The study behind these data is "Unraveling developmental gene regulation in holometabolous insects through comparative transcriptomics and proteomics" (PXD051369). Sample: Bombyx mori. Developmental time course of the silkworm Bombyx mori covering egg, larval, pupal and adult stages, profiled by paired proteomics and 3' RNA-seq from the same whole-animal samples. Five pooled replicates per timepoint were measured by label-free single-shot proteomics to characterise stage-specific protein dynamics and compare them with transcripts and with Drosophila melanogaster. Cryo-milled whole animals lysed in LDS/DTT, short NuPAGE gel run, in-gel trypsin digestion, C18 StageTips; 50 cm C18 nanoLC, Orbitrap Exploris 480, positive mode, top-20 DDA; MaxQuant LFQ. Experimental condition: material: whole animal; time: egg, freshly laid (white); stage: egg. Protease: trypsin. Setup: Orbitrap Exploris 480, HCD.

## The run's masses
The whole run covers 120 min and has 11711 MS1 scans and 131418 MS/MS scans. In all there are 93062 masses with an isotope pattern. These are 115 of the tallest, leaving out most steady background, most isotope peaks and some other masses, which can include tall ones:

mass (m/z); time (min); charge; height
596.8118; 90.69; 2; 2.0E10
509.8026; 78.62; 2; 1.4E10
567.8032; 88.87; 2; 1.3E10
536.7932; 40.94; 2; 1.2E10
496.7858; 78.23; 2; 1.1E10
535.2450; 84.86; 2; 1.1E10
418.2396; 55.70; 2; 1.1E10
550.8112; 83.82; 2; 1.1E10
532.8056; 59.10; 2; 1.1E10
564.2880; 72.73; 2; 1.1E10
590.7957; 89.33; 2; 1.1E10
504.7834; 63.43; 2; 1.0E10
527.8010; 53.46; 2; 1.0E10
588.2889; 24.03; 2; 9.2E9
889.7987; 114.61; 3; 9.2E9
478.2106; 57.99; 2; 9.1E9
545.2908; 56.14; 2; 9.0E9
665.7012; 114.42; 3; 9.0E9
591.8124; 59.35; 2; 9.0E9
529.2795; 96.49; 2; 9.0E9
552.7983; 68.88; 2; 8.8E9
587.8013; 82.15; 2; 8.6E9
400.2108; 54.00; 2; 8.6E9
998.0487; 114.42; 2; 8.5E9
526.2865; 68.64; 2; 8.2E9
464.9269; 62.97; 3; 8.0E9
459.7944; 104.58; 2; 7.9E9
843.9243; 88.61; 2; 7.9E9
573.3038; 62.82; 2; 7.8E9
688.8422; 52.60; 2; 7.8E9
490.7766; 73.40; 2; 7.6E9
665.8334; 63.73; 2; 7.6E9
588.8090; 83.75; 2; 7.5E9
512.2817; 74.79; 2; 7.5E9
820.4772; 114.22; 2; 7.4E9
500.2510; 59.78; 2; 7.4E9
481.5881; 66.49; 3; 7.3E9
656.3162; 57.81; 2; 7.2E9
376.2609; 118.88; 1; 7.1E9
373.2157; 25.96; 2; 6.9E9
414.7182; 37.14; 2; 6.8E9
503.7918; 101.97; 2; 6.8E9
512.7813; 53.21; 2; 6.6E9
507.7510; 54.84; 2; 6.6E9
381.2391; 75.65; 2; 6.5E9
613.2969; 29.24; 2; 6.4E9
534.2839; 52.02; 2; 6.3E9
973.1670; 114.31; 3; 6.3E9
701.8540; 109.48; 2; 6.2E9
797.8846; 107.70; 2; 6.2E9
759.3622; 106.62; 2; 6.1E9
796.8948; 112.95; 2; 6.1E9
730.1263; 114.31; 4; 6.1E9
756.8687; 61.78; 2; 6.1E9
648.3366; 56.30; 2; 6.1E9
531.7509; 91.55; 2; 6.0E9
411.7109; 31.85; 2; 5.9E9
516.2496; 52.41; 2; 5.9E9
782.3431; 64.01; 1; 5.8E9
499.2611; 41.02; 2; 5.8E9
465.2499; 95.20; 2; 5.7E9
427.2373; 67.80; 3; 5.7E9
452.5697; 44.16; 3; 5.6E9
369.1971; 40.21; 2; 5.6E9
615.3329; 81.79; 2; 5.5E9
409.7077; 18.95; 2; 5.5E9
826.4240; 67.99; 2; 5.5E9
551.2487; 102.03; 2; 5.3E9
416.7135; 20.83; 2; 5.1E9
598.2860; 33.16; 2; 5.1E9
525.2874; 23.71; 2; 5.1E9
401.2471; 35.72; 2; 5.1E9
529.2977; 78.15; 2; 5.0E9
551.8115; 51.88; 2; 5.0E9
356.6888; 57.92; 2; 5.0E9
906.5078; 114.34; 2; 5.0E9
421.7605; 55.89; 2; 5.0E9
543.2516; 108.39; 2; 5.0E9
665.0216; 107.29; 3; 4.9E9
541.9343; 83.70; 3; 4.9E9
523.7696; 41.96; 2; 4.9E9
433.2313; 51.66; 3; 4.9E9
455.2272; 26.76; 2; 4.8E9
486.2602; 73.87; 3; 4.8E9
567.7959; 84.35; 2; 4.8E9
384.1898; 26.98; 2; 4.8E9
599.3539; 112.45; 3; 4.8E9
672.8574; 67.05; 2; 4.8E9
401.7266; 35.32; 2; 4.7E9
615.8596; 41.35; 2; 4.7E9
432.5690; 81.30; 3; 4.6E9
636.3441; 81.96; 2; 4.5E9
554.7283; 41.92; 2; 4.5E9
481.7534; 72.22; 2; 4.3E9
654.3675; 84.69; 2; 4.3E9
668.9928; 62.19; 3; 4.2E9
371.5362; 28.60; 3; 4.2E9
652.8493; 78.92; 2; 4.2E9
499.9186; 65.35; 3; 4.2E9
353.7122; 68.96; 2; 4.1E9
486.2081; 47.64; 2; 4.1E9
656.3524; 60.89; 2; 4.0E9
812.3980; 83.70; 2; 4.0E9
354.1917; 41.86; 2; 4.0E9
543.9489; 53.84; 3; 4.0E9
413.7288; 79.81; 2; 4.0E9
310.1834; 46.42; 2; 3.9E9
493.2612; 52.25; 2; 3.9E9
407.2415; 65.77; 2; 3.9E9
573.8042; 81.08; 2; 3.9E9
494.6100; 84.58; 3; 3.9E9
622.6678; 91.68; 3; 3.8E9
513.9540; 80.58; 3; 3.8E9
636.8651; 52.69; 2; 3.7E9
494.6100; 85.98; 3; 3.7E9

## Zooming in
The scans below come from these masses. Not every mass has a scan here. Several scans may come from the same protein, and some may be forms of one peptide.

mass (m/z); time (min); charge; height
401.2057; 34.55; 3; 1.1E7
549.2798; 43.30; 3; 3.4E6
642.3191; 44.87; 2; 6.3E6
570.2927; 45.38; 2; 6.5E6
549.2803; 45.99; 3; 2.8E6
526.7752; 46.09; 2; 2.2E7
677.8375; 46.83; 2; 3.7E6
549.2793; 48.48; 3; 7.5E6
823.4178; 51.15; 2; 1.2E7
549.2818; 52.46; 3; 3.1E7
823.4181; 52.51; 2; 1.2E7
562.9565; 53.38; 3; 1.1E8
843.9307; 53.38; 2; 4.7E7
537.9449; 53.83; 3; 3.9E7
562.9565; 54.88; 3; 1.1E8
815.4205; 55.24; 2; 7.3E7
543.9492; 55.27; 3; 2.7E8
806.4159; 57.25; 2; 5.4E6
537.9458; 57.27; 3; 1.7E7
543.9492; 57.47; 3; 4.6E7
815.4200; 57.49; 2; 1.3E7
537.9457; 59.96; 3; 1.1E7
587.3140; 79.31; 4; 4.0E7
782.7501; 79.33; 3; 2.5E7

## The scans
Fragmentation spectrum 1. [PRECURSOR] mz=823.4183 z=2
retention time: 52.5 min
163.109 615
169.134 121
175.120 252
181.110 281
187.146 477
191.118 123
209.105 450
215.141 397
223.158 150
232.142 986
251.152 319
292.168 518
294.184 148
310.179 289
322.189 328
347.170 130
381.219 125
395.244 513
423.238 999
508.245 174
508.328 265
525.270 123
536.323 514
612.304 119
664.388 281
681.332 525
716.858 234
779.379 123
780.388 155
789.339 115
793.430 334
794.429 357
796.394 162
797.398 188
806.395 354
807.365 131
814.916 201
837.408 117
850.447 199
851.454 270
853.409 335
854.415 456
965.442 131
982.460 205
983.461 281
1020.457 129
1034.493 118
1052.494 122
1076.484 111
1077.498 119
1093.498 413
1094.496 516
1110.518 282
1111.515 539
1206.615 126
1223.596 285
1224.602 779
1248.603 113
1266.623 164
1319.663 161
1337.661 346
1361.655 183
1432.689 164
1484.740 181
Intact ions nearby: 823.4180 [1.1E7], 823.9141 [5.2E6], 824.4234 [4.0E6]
Plausible peptides: no peptide assigned

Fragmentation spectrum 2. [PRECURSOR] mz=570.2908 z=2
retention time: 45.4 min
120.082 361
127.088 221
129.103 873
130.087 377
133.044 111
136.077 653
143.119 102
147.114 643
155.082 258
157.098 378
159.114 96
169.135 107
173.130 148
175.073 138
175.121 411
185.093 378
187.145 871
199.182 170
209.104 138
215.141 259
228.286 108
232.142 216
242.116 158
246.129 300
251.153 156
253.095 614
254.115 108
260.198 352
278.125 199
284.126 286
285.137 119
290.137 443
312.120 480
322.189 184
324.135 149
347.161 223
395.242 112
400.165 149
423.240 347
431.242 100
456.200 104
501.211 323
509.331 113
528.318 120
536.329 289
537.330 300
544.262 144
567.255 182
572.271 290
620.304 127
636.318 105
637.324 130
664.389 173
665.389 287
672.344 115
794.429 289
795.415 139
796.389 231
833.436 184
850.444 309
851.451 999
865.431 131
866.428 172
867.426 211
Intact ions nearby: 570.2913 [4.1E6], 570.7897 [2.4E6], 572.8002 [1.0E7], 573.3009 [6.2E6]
Plausible peptides: {"TLAHLQEGPSS": "confident, 99%"}
Annotated peaks: y3 at 290.137; y4 at 347.161; b2 at 215.141; b4 at 423.240; b5 at 536.329; b6 at 664.389; b8 at 850.444; y2-H2O at 175.073; b8-NH3 at 833.436; a2 at 187.145; a4 at 395.242

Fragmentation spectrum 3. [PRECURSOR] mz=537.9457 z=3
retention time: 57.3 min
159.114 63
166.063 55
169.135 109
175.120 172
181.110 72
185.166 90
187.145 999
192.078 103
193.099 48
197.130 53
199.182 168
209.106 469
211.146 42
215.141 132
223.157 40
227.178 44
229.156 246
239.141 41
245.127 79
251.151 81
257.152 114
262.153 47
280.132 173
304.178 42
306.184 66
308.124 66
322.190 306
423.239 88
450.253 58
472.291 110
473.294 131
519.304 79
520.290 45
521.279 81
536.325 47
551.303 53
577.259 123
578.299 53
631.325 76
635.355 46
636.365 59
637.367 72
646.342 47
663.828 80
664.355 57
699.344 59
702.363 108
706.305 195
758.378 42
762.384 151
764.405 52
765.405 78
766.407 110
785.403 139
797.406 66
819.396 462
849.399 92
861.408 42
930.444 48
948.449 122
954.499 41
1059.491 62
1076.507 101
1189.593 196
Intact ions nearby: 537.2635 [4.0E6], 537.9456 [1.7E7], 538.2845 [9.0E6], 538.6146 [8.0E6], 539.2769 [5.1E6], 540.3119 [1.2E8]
Plausible peptides: {"TLAHLQEGPSS[-18.0106]GSAFK": "possible, 40%", "TLAHLQEGPSSGS[-18.0106]AFK": "possible, 40%", "TLAHLQEGPS[-18.0106]SGSAFK": "unlikely, 10%", "none of these": "unlikely, 10%"}
Localization is not certain.
Annotated peaks under the best match: y6 at 578.299; y8 at 762.384; y9 at 819.396; y10 at 948.449; y11 at 1076.507; y12 at 1189.593; y13 2+ at 663.828; y14 2+ at 699.344; b2 at 215.141; b4 at 423.239; b5 at 536.325; y10-H2O at 930.444; y11-NH3 at 1059.491; b2-H2O at 197.130; a2 at 187.145; int. LAH at 322.190

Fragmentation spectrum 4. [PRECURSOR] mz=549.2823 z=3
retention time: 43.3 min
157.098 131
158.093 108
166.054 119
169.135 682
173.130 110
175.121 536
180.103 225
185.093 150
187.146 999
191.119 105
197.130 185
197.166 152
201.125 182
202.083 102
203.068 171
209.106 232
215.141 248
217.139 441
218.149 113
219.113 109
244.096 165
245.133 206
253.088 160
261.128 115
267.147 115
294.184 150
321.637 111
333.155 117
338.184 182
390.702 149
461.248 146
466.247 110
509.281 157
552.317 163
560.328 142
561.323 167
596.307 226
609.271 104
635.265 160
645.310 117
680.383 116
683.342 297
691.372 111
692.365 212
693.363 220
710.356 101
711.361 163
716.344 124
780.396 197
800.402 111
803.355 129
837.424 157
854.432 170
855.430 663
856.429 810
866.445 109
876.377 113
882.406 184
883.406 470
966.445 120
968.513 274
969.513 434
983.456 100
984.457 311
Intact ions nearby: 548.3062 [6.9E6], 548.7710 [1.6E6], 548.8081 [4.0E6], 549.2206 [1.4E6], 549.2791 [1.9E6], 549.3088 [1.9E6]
Plausible peptides: {"TLAH[+15.9949]LQEGPSSGSAFK": "likely, 70%", "none of these": "unlikely, 30%"}
Annotated peaks: y2 at 294.184; y5 at 509.281; y6 at 596.307; y7 at 683.342; y8 at 780.396; y8 2+ at 390.702; y9 at 837.424; y10 at 966.445; y14 2+ at 716.344; b2 at 215.141; b5 at 552.317; b6 at 680.383; b8 at 866.445; b2-H2O at 197.130; a2 at 187.146; int. LAH[+15.9949] at 338.184; int. AH[+15.9949]LQ at 466.247

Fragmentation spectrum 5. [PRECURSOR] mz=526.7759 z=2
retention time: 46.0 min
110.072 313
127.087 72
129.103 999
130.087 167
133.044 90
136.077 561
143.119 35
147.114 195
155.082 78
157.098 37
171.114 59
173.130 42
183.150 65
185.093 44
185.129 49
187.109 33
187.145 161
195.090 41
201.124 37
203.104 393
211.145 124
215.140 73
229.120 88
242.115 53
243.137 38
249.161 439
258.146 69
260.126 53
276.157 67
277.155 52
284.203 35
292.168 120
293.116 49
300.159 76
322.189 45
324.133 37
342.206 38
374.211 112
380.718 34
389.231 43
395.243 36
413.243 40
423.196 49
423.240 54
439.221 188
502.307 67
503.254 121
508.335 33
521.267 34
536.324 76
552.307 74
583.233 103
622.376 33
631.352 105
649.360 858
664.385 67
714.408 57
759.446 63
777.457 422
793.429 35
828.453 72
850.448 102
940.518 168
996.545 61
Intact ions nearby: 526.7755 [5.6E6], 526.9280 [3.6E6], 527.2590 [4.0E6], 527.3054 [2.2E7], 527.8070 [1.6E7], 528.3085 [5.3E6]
Relative to scan 2, this peptide measures about 87.03 Da lighter. Shared peaks include that scan's b2, b4, b5, b6 and b8. Shifted by that mass: scan 2's y3 to 203.104 (y2 here), y4 to 260.126 (y3 here).
Plausible peptides: {"TLAHLQEGPS": "probable, 85%", "none of these": "unlikely, 15%"}
Annotated peaks: y2 at 203.104; y3 at 260.126; b2 at 215.140; b4 at 423.240; b5 at 536.324; b6 at 664.385; b7 at 793.429; b8 at 850.448; y2-H2O at 185.093; y3-H2O at 242.115; a2 at 187.145; a4 at 395.243; H immonium at 110.072

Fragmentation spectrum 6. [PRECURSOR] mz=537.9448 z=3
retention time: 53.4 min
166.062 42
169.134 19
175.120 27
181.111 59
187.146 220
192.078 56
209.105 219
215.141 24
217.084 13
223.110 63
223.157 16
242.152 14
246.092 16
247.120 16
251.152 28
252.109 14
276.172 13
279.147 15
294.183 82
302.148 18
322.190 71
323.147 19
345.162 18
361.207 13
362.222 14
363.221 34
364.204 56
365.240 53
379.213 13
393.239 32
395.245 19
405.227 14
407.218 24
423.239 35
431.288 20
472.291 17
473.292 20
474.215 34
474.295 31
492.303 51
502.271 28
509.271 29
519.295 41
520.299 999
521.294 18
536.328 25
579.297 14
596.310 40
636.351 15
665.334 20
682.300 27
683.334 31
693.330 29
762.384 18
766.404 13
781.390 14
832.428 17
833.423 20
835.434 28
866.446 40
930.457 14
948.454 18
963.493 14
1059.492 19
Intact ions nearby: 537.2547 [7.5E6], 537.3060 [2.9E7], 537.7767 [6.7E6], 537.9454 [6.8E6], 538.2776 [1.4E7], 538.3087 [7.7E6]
Against scan 2, the neutral mass is about 472.25 Da heavier. Shared peaks include scan 2's b2, b4 and b5. Shifted by that mass: that scan's y3 to 762.384 (y8 here).
Plausible peptides: {"TLAHLQEGPS[-18.0106]SGSAFK": "possible, 55%", "TLAHLQE[-18.0106]GPSSGSAFK": "unlikely, 10%", "none of these": "unlikely, 35%"}
Localization is not certain.
Annotated peaks under the best match: y2 at 294.183; y5 at 509.271; y6 at 596.310; y7 at 665.334; y8 at 762.384; y10 at 948.454; b2 at 215.141; b4 at 423.239; b5 at 536.328; y2-H2O at 276.172; y11-NH3 at 1059.492; b4-H2O at 405.227; b8-H2O at 832.428; b8-NH3 at 833.423; a2 at 187.146; a4 at 395.245

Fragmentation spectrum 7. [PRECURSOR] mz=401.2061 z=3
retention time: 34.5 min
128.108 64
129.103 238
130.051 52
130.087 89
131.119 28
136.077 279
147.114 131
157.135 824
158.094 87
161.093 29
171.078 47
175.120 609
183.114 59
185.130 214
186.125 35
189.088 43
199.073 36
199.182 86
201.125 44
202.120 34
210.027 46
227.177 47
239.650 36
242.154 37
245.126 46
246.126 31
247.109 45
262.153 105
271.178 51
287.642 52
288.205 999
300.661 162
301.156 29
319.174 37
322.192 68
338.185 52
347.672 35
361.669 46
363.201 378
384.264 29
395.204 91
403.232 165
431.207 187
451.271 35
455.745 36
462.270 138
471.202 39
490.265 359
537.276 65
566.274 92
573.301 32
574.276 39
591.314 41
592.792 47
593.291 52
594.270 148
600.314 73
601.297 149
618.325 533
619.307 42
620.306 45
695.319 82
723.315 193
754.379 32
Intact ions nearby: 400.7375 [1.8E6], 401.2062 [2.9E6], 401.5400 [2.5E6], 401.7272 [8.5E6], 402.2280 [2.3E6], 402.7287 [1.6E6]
Plausible peptides: {"QYRYEVTSR": "confident, 99%"}
Annotated peaks: y1 at 175.120; y2 at 262.153; y3 at 363.201; y4 at 462.270; y5 at 591.314; y6 at 754.379; y7 2+ at 455.745; y8 2+ at 537.276; y1-NH3 at 158.094; y2-NH3 at 245.126; y5-H2O at 573.301; b3-NH3 at 431.207; b4-H2O at 593.291; b4-NH3 at 594.270; b5-NH3 at 723.315; b5-H2O 2+ at 361.669; precursor-H2O 3+ at 395.204; Y immonium at 136.077

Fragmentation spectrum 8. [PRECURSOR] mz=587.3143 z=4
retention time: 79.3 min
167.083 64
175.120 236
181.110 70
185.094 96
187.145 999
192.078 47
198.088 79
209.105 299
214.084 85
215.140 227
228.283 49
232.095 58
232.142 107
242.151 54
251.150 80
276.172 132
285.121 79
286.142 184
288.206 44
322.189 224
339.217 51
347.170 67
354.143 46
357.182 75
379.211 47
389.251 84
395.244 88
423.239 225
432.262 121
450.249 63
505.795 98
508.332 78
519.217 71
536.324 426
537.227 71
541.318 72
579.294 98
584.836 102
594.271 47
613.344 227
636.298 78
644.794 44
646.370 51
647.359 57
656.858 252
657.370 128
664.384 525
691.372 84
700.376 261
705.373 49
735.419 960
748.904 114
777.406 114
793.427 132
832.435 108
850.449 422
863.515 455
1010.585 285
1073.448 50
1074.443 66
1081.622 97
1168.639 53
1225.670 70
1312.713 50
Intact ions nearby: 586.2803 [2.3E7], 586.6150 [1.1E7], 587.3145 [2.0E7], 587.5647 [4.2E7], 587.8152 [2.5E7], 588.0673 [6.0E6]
Relative to scan 2, this peptide measures about 1206.66 Da heavier. Recurring here: that scan's b2, b4, b5, b6 and b8.
Plausible peptides: {"TLAHLQEGPSSGSAFKAQFTIR": "confident, 99%"}
Annotated peaks: y1 at 175.120; y2 at 288.206; y3 at 389.251; y6 at 735.419; y7 at 863.515; y7 2+ at 432.262; y8 at 1010.585; y8 2+ at 505.795; y9 at 1081.622; y9 2+ at 541.318; y10 2+ at 584.836; y11 at 1225.670; y11 2+ at 613.344; y12 at 1312.713; y12 2+ at 656.858; y13 2+ at 700.376; y14 2+ at 748.904; y15 2+ at 777.406; b2 at 215.140; b4 at 423.239; b5 at 536.324; b6 at 664.384; b7 at 793.427; b8 at 850.449; y13-H2O 2+ at 691.372; b6-H2O at 646.370; b6-NH3 at 647.359; b8-H2O at 832.435; a2 at 187.145; a4 at 395.244; a5 at 508.332; int. PS-H2O at 167.083; int. AH-CO at 181.110; int. PS at 185.094; int. AH at 209.105; int. SSG-H2O at 214.084; int. SSG at 232.095; int. LQ at 242.151; int. HL at 251.150; int. FK at 276.172; int. LAH at 322.189; int. HLQ at 379.211; int. AHLQ at 450.249

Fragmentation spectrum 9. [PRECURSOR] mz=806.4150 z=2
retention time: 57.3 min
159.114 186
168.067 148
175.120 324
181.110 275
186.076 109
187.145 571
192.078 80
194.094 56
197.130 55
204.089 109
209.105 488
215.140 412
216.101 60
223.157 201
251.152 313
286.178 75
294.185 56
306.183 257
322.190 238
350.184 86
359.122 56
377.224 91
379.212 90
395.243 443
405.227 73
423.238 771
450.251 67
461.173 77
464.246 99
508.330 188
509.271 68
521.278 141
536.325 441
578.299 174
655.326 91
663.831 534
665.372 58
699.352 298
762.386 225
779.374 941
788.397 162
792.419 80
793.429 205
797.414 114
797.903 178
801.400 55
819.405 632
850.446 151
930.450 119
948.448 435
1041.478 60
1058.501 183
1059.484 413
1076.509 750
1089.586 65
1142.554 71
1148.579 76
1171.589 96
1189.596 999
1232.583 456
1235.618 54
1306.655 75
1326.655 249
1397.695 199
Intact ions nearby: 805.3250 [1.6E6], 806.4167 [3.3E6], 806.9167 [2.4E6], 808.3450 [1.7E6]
Against scan 2, this peptide measures about 472.25 Da heavier. Recurring here: that scan's b2, b4, b5 and b8. Shifted by that mass: scan 2's y3 to 762.386 (y8 here), y4 to 819.405 (y9 here).
Plausible peptides: {"TLAHLQEGPSS[-18.0106]GSAFK": "likely, 65%", "TLAHLQEGPSSGS[-18.0106]AFK": "unlikely, 15%", "TLAHLQEGPS[-18.0106]SGSAFK": "unlikely, 5%"}
Localization is not certain.
Annotated peaks under the best match: y2 at 294.185; y5 at 509.271; y6 at 578.299; y8 at 762.386; y9 at 819.405; y10 at 948.448; y11 at 1076.509; y12 at 1189.596; y13 at 1326.655; y13 2+ at 663.831; y14 at 1397.695; y14 2+ at 699.352; b2 at 215.140; b3 at 286.178; b4 at 423.238; b5 at 536.325; b7 at 793.429; b8 at 850.446; y9-H2O at 801.400; y10-H2O at 930.450; y11-H2O at 1058.501; y11-NH3 at 1059.484; y12-H2O at 1171.589; y13-NH3 2+ at 655.326; b2-H2O at 197.130; b4-H2O at 405.227; a2 at 187.145; a4 at 395.243; a5 at 508.330; precursor-H2O 2+ at 797.414; precursor-NH3 2+ at 797.903; int. AH-CO at 181.110; int. AH at 209.105; int. GSA at 216.101; int. HL-CO at 223.157; int. HL at 251.152; int. LAH at 322.190; int. HLQ at 379.212; int. AHLQ at 450.251

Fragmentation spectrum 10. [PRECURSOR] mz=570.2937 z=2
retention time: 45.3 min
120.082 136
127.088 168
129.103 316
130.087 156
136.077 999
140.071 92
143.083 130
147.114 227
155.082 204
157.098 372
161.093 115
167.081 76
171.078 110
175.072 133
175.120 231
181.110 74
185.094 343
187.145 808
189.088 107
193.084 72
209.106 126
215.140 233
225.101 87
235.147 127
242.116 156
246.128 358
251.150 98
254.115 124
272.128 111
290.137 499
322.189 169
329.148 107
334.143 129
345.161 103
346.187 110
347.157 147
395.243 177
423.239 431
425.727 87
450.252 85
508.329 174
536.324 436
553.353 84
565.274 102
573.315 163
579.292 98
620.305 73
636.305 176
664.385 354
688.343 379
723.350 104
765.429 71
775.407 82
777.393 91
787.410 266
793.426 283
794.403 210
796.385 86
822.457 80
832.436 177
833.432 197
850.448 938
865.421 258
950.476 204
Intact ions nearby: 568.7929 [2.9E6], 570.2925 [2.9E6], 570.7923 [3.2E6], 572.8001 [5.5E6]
The same precursor as scan 2 and at about the same time. Recurring here: scan 2's b2, b4, b5, b6, b8, y3 and y4.
Plausible peptides: {"TLAHLQEGPSS": "confident, 99%"}
Annotated peaks: y2 at 193.084; y3 at 290.137; y4 at 347.157; b2 at 215.140; b4 at 423.239; b5 at 536.324; b6 at 664.385; b7 at 793.426; b8 at 850.448; b8 2+ at 425.727; y2-H2O at 175.072; y3-H2O at 272.128; y4-H2O at 329.148; b7-H2O at 775.407; b8-H2O at 832.436; b8-NH3 at 833.432; a2 at 187.145; a4 at 395.243; a5 at 508.329; a7 at 765.429; a8 at 822.457; int. GPS at 242.116; int. LAH at 322.189; int. AHLQ at 450.252

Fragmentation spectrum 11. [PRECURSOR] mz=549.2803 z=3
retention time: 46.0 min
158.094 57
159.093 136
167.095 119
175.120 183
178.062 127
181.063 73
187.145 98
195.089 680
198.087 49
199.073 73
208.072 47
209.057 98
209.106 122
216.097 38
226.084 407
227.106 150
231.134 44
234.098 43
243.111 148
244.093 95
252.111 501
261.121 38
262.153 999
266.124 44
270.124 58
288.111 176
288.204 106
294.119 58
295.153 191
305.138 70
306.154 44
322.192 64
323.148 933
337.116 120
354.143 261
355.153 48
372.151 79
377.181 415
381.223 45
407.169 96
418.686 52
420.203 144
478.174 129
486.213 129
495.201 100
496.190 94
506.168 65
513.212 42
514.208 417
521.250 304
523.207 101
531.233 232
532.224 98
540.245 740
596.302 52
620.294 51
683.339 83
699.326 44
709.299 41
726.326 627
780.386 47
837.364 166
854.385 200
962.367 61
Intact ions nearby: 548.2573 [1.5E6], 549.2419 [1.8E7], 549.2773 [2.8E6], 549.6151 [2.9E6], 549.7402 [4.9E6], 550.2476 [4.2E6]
Plausible peptides: {"TLAH[+15.9949]LQEGPSSGSAFK": "unlikely, 25%", "none of these": "likely, 75%"}
Annotated peaks: y6 at 596.302; y7 at 683.339; y8 at 780.386; a2 at 187.145

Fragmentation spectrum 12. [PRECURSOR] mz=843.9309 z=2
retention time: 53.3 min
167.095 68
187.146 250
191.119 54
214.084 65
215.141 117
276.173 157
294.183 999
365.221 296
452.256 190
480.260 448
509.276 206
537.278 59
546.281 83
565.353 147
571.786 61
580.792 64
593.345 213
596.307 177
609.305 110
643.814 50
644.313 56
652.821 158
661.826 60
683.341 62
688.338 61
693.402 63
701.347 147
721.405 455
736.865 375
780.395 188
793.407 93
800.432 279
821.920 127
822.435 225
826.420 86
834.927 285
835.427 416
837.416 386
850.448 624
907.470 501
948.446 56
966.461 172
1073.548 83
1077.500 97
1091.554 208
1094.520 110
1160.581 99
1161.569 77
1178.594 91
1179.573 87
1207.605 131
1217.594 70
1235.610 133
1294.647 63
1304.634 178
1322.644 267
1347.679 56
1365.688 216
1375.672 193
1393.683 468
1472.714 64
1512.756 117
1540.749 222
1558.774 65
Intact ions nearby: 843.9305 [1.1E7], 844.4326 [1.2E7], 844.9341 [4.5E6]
Plausible peptides: {"TLAH[+57.0215]LQEGPSSGSAFK": "probable, 90%"}
Annotated peaks: y2 at 294.183; y3 at 365.221; y4 at 452.256; y5 at 509.276; y6 at 596.307; y7 at 683.341; y8 at 780.395; y9 at 837.416; y10 at 966.461; y11 at 1094.520; y12 at 1207.605; y13 2+ at 701.347; y14 at 1472.714; y14 2+ at 736.865; y15 2+ at 793.407; b2 at 215.141; b4 at 480.260; b5 at 593.345; b6 at 721.405; b7 at 850.448; b8 at 907.470; b10 at 1091.554; b10 2+ at 546.281; b11 at 1178.594; b12 at 1235.610; b13 at 1322.644; b13 2+ at 661.826; b14 at 1393.683; b15 at 1540.749; y2-H2O at 276.173; y10-H2O at 948.446; y11-NH3 at 1077.500; b10-H2O at 1073.548; b10-H2O 2+ at 537.278; b11-H2O at 1160.581; b11-NH3 at 1161.569; b11-H2O 2+ at 580.792; b12-H2O at 1217.594; b12-H2O 2+ at 609.305; b13-H2O at 1304.634; b13-H2O 2+ at 652.821; b14-H2O at 1375.672; b14-H2O 2+ at 688.338; a2 at 187.146; a5 at 565.353; a13 at 1294.647; a14 at 1365.688; a15 at 1512.756; precursor-H2O 2+ at 834.927; precursor-H2O 2+ M+1 at 835.427

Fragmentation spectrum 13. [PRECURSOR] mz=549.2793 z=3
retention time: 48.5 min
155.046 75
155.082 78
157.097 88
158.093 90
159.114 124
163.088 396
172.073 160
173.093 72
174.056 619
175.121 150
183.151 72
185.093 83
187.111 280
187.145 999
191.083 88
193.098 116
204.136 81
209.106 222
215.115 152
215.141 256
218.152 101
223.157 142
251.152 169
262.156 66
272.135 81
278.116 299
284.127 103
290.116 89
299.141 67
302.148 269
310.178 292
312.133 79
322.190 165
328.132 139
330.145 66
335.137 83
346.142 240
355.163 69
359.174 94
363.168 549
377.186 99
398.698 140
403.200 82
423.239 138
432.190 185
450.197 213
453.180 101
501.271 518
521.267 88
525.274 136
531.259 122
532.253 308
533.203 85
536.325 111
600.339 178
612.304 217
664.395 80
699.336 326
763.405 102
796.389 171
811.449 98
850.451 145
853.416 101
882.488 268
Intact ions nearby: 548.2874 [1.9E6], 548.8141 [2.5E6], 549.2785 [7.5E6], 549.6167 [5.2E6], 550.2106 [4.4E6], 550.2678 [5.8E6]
Plausible peptides: unidentified

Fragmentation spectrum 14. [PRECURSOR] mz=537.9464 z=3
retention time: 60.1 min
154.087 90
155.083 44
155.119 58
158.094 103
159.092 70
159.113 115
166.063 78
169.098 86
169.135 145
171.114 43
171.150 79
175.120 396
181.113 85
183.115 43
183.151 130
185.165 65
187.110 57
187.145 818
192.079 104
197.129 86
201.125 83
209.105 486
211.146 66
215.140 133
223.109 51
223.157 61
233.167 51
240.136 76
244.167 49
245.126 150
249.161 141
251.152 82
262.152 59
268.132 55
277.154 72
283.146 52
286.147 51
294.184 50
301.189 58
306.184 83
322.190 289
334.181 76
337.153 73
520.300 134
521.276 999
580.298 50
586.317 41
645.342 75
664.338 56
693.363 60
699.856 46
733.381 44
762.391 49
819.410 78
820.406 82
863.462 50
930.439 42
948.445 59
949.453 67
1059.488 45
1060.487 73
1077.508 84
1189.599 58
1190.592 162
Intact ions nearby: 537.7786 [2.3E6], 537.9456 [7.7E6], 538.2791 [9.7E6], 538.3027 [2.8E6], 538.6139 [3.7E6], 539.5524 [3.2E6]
Plausible peptides: {"TLAHLQEGPS[-18.0106]SGSAFK": "unlikely, 10%", "TLAHLQEGPSS[-18.0106]GSAFK": "unlikely, 10%", "TLAHLQEGPSSGS[-18.0106]AFK": "unlikely, 10%", "none of these": "likely, 70%"}
Localization is not certain.
Annotated peaks under the best match: y2 at 294.184; y3 2+ at 183.115; y8 at 762.391; y9 at 819.410; y10 at 948.445; y12 at 1189.599; b2 at 215.140; y2-NH3 at 277.154; y10-H2O at 930.439; y11-NH3 at 1059.488; b2-H2O at 197.129; a2 at 187.145; int. LAH at 322.190; y9 M+1 at 820.406; y10 M+1 at 949.453

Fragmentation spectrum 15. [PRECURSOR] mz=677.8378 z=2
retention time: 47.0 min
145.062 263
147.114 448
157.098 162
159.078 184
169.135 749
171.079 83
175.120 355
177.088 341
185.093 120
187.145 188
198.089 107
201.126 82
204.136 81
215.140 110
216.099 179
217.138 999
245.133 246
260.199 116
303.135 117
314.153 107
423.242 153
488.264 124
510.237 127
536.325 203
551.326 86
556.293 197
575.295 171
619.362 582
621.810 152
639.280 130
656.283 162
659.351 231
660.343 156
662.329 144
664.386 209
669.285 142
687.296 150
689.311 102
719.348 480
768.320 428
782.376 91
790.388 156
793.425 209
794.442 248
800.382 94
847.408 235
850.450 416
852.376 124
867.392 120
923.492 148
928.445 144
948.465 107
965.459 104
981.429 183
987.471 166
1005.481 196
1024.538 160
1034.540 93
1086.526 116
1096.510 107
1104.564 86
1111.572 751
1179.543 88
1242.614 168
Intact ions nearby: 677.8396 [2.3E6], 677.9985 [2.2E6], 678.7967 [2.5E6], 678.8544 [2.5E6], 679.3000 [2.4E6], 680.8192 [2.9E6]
Against scan 10, the neutral mass is about 215.09 Da heavier. Shared peaks include scan 10's b2, b4, b5, b6, b7 and b8.
Plausible peptides: {"TLAHLQEGPSSGSA": "confident, 99%"}
Annotated peaks: y2 at 177.088; b2 at 215.140; b4 at 423.242; b5 at 536.325; b6 at 664.386; b7 at 793.425; b8 at 850.450; b10 at 1034.540; y2-H2O at 159.078; y3-H2O at 216.099; y4-H2O at 303.135; b11-NH3 at 1104.564; a2 at 187.145

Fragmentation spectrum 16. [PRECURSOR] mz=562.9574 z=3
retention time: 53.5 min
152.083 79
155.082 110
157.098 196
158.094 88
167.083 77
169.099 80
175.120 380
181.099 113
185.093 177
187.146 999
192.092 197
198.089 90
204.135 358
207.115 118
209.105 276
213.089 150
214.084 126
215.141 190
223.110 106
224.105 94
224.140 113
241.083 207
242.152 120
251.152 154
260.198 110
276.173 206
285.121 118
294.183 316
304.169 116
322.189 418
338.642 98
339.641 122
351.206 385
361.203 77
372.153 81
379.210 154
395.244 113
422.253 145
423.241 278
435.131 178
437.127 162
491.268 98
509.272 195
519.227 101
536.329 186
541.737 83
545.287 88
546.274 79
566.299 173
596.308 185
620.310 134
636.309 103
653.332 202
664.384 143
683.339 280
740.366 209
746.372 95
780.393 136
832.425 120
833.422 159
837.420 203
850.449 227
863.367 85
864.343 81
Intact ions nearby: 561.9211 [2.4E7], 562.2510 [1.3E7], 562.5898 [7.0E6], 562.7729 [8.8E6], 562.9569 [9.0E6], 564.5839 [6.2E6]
Compared with scan 15, the neutral mass is about 332.19 Da heavier. Recurring here: that scan's b2, b4, b5, b6 and b8. Moved by the same mass: that scan's y2 to 509.272 (y4 here).
Plausible peptides: {"TLAHLQEGPSSGSAFK[+57.0215]": "likely, 70%", "TLAHLQE[+57.0215]GPSSGSAFK": "unlikely, 5%", "none of these": "unlikely, 25%"}
Localization is not certain.
Annotated peaks under the best match: y1 at 204.135; y2 at 351.206; y4 at 509.272; y5 at 566.299; y6 at 653.332; y7 at 740.366; y8 at 837.420; b2 at 215.141; b4 at 423.241; b5 at 536.329; b6 at 664.384; b8 at 850.449; y4-H2O at 491.268; y6-NH3 at 636.309; b8-NH3 at 833.422; a2 at 187.146; a4 at 395.244; int. LAH at 322.189; int. HLQ at 379.210

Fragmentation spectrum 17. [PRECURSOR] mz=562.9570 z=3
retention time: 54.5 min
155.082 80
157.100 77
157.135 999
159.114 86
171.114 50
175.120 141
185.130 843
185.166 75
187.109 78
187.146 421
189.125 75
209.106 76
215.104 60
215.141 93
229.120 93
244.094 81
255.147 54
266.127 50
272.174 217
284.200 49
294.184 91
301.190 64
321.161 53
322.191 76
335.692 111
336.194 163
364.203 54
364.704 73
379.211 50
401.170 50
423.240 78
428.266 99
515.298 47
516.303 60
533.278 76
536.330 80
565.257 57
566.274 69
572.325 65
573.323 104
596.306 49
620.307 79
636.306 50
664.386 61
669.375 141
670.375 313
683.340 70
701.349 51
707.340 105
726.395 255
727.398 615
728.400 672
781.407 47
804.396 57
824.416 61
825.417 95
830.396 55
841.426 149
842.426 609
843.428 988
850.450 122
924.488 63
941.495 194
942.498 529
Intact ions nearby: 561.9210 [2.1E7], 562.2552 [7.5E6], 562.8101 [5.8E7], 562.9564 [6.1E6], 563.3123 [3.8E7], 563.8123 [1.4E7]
Plausible peptides: unassigned

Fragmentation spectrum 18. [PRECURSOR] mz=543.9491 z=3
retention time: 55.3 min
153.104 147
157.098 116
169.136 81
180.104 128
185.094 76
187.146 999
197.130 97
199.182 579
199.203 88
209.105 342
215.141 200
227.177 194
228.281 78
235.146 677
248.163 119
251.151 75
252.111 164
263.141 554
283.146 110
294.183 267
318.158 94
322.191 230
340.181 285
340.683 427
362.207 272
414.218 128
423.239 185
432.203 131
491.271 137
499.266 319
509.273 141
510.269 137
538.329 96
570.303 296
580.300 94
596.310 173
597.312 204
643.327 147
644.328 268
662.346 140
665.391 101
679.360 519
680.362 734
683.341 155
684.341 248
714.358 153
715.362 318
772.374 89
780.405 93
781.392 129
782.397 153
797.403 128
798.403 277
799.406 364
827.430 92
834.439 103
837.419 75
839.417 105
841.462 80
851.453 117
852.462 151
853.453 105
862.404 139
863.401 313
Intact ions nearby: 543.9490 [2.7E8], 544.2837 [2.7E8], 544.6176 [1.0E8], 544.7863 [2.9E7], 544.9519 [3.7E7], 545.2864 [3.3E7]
Compared with scan 12, the neutral mass is about 57.02 Da lighter. Recurring here: that scan's b2, y2, y5, y6, y7 and y9. Moved by the same mass: that scan's b4 to 423.239.
Plausible peptides: {"TLAHLQEGPSSGSAFK": "probable, 90%"}
Annotated peaks: y2 at 294.183; y5 at 509.273; y6 at 596.310; y7 at 683.341; y9 at 837.419; y15 3+ at 510.269; b2 at 215.141; b4 at 423.239; b2-H2O at 197.130; a2 at 187.146

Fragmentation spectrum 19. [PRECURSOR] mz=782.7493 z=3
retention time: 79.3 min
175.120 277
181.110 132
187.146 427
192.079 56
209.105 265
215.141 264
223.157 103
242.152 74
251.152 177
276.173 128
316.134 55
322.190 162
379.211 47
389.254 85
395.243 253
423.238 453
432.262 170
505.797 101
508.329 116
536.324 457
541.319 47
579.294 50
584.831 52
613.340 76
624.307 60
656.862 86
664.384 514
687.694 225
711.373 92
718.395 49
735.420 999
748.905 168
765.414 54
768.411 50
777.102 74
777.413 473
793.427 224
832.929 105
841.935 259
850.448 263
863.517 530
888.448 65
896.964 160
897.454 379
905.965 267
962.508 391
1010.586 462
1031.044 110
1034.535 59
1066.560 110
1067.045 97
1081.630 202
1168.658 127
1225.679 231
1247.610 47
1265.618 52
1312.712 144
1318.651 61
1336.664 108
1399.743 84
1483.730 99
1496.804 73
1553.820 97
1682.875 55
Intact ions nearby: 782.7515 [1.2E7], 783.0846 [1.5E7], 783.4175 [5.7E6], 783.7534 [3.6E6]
The same neutral mass as scan 8, in a different charge state and at about the same time. Shared peaks include scan 8's y9 2+, y10 2+, y11, y11 2+, y12, y12 2+, y14 2+ and y15 2+.
Plausible peptides: {"TLAHLQEGPSSGSAFKAQFTIR": "confident, 99%"}
Annotated peaks: y1 at 175.120; y3 at 389.254; y6 at 735.420; y7 at 863.517; y7 2+ at 432.262; y8 at 1010.586; y8 2+ at 505.797; y9 at 1081.630; y9 2+ at 541.319; y10 at 1168.658; y10 2+ at 584.831; y11 at 1225.679; y11 2+ at 613.340; y12 at 1312.712; y12 2+ at 656.862; y13 at 1399.743; y14 at 1496.804; y14 2+ at 748.905; y15 at 1553.820; y15 2+ at 777.413; y18 2+ at 962.508; y19 2+ at 1031.044; y19 3+ at 687.694; y20 2+ at 1066.560; y20 3+ at 711.373; b2 at 215.141; b4 at 423.238; b5 at 536.324; b6 at 664.384; b7 at 793.427; b8 at 850.448; b10 at 1034.535; b13 at 1265.618; b14 at 1336.664; b15 at 1483.730; b17 at 1682.875; b17 2+ at 841.935; b18 2+ at 905.965; y6-NH3 at 718.395; y15-H2O 2+ at 768.411; b13-H2O at 1247.610; b13-H2O 2+ at 624.307; b14-H2O at 1318.651; b17-H2O 2+ at 832.929; b18-H2O 2+ at 896.964; b18-NH3 2+ at 897.454; a2 at 187.146; a4 at 395.243; a5 at 508.329; int. AH-CO at 181.110; int. AH at 209.105; int. HL-CO at 223.157; int. LQ at 242.152; int. HL at 251.152; int. FK at 276.173; int. LAH at 322.190; int. HLQ at 379.211

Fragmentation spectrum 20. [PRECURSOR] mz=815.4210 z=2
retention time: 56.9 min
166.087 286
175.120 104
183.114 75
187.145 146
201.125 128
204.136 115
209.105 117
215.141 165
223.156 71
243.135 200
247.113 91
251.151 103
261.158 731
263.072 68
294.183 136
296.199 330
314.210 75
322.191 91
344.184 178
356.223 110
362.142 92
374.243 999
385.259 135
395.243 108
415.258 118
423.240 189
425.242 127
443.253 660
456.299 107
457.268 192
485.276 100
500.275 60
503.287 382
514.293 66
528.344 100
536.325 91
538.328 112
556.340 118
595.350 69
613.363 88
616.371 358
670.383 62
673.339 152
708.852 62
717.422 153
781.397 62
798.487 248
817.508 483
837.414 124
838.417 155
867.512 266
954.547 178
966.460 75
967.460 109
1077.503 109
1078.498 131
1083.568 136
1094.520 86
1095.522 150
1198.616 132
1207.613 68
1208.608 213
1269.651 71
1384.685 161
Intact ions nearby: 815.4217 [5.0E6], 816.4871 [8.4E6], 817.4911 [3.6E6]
The same neutral mass as scan 18, at another charge, but 2 min later. Recurring here: that scan's b2, b4, y2 and y9.
Plausible peptides: {"TLAHLQEGPSSGSAFK": "probable, 90%"}
Annotated peaks: y2 at 294.183; y9 at 837.414; y10 at 966.460; y11 at 1094.520; y12 at 1207.613; b2 at 215.141; b4 at 423.240; b5 at 536.325; y11-NH3 at 1077.503; a2 at 187.145; a4 at 395.243; y11-NH3 M+1 at 1078.498

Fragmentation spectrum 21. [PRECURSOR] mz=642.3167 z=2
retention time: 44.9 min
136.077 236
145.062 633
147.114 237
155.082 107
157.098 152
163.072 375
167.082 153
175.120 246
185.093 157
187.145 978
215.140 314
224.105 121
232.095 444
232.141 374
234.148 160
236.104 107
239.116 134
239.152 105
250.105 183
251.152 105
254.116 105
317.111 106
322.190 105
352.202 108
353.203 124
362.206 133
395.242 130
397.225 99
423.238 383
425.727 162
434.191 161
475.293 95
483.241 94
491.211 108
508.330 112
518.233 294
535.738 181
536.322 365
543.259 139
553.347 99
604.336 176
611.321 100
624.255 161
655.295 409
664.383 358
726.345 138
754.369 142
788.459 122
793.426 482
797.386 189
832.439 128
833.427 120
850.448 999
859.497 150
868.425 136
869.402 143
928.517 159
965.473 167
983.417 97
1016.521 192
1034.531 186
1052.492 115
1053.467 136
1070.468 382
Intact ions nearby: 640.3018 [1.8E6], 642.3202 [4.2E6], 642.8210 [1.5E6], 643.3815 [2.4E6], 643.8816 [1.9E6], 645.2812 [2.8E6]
Against scan 15, this peptide measures about 71.04 Da lighter. The peaks in common include scan 15's b2, b4, b5, b6, b7, b8 and b10.
Plausible peptides: {"TLAHLQEGPSSGS": "confident, 99%"}
Annotated peaks: y2 at 163.072; y3 at 250.105; y5 at 434.191; y6 at 491.211; b2 at 215.140; b4 at 423.238; b5 at 536.322; b6 at 664.383; b7 at 793.426; b8 at 850.448; b8 2+ at 425.727; b10 at 1034.531; y2-H2O at 145.062; y3-H2O at 232.095; b8-H2O at 832.439; b8-NH3 at 833.427; b10-H2O at 1016.521; a2 at 187.145; a4 at 395.242; a5 at 508.330; int. GP at 155.082; int. PS-CO at 157.098; int. PS-H2O at 167.082; int. PS at 185.093; int. HL at 251.152; int. LAH at 322.190

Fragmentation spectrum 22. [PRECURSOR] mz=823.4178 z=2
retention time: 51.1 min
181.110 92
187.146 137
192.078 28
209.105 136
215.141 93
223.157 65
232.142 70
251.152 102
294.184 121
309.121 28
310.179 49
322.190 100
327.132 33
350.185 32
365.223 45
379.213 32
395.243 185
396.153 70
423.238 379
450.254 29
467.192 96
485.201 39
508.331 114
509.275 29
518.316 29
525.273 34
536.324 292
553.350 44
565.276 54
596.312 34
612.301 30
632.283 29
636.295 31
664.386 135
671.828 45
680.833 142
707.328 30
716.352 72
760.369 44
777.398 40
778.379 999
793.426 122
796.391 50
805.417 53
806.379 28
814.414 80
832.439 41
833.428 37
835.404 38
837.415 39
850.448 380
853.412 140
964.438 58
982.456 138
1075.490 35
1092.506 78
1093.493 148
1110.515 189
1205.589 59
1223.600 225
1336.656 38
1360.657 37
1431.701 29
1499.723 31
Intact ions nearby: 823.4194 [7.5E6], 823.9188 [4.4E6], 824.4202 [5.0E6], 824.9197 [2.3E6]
Compared with scan 20, the neutral mass is about 15.99 Da heavier. The peaks in common include scan 20's b2, b4, b5 and y2. Shifted by that mass: that scan's y9 to 853.412, y10 to 982.456, y11 to 1110.515, y12 to 1223.600.
Plausible peptides: {"TLAHLQEGP[+15.9949]SSGSAFK": "likely, 70%", "none of these": "unlikely, 30%"}
Annotated peaks: y2 at 294.184; y3 at 365.223; y5 at 509.275; y6 at 596.312; y8 at 796.391; y9 at 853.412; y10 at 982.456; y11 at 1110.515; y12 at 1223.600; y12 2+ at 612.301; y13 at 1360.657; y13 2+ at 680.833; y14 at 1431.701; y14 2+ at 716.352; b2 at 215.141; b4 at 423.238; b5 at 536.324; b6 at 664.386; b7 at 793.426; b8 at 850.448; b15 at 1499.723; y8-H2O at 778.379; y9-H2O at 835.404; y10-H2O at 964.438; y11-H2O at 1092.506; y11-NH3 at 1093.493; y12-H2O at 1205.589; y13-H2O 2+ at 671.828; b5-H2O at 518.316; b8-H2O at 832.439; b8-NH3 at 833.428; a2 at 187.146; a4 at 395.243; a5 at 508.331; precursor-H2O 2+ at 814.414; int. AH-CO at 181.110; int. AH at 209.105; int. HL-CO at 223.157; int. HL at 251.152; int. LAH at 322.190; int. HLQ at 379.213

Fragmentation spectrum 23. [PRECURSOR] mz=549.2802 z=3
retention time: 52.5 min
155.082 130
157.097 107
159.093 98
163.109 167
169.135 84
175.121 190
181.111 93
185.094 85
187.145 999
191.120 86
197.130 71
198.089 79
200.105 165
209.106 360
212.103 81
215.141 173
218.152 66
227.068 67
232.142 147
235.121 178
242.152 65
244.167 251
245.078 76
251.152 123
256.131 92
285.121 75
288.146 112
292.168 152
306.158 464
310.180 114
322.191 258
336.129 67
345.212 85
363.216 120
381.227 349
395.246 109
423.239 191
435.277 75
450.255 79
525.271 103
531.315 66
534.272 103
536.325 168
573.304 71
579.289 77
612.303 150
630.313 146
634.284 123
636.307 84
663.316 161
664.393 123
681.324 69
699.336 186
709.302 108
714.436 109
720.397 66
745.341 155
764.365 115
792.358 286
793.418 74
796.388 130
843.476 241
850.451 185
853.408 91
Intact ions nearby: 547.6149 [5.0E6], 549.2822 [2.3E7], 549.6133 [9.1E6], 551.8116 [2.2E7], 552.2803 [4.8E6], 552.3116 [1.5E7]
Plausible peptides: unknown

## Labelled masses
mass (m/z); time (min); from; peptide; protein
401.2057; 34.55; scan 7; QYRYEVTSR; VG
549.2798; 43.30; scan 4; TLAH[+15.9949]LQEGPSSGSAFK (uncertain); VG, if the peptide is right
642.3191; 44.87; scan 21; TLAHLQEGPSSGS; VG
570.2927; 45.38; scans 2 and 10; TLAHLQEGPSS; VG
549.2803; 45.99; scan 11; TLAH[+15.9949]LQEGPSSGSAFK (only a guess); VG, if the peptide is right
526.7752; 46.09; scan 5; TLAHLQEGPS; VG
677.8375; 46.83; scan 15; TLAHLQEGPSSGSA; VG
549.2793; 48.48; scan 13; unknown; -
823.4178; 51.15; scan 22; TLAHLQEGP[+15.9949]SSGSAFK (uncertain); VG, if the peptide is right
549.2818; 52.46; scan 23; unknown; -
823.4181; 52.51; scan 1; unknown; -
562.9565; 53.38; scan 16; TLAHLQEGPSSGSAFK[+57.0215] (uncertain); VG, if the peptide is right
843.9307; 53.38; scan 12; TLAH[+57.0215]LQEGPSSGSAFK; VG
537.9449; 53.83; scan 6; TLAHLQEGPS[-18.0106]SGSAFK (uncertain); VG, if the peptide is right
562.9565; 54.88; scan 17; unknown; -
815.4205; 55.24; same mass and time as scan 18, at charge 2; TLAHLQEGPSSGSAFK; VG
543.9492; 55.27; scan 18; TLAHLQEGPSSGSAFK; VG
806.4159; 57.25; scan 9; TLAHLQEGPSS[-18.0106]GSAFK (site uncertain); VG
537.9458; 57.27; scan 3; TLAHLQEGPSS[-18.0106]GSAFK (site uncertain); VG
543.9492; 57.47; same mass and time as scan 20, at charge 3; TLAHLQEGPSSGSAFK; VG
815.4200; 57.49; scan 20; TLAHLQEGPSSGSAFK; VG
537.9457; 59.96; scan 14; TLAHLQEGPS[-18.0106]SGSAFK (only a guess); VG, if the peptide is right
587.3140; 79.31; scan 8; TLAHLQEGPSSGSAFKAQFTIR; VG
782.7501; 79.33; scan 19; TLAHLQEGPSSGSAFKAQFTIR; VG

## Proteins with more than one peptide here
- Scans 2, 3, 5, 7, 8, 9, 10, 12, 15, 18, 19, 20 and 21: 7 peptides of Vitellogenin (VG, Q27309). These scans cover residues 39-69 of its 1782 residues. Scans 4, 6, 11, 14, 16 and 22 may belong here too.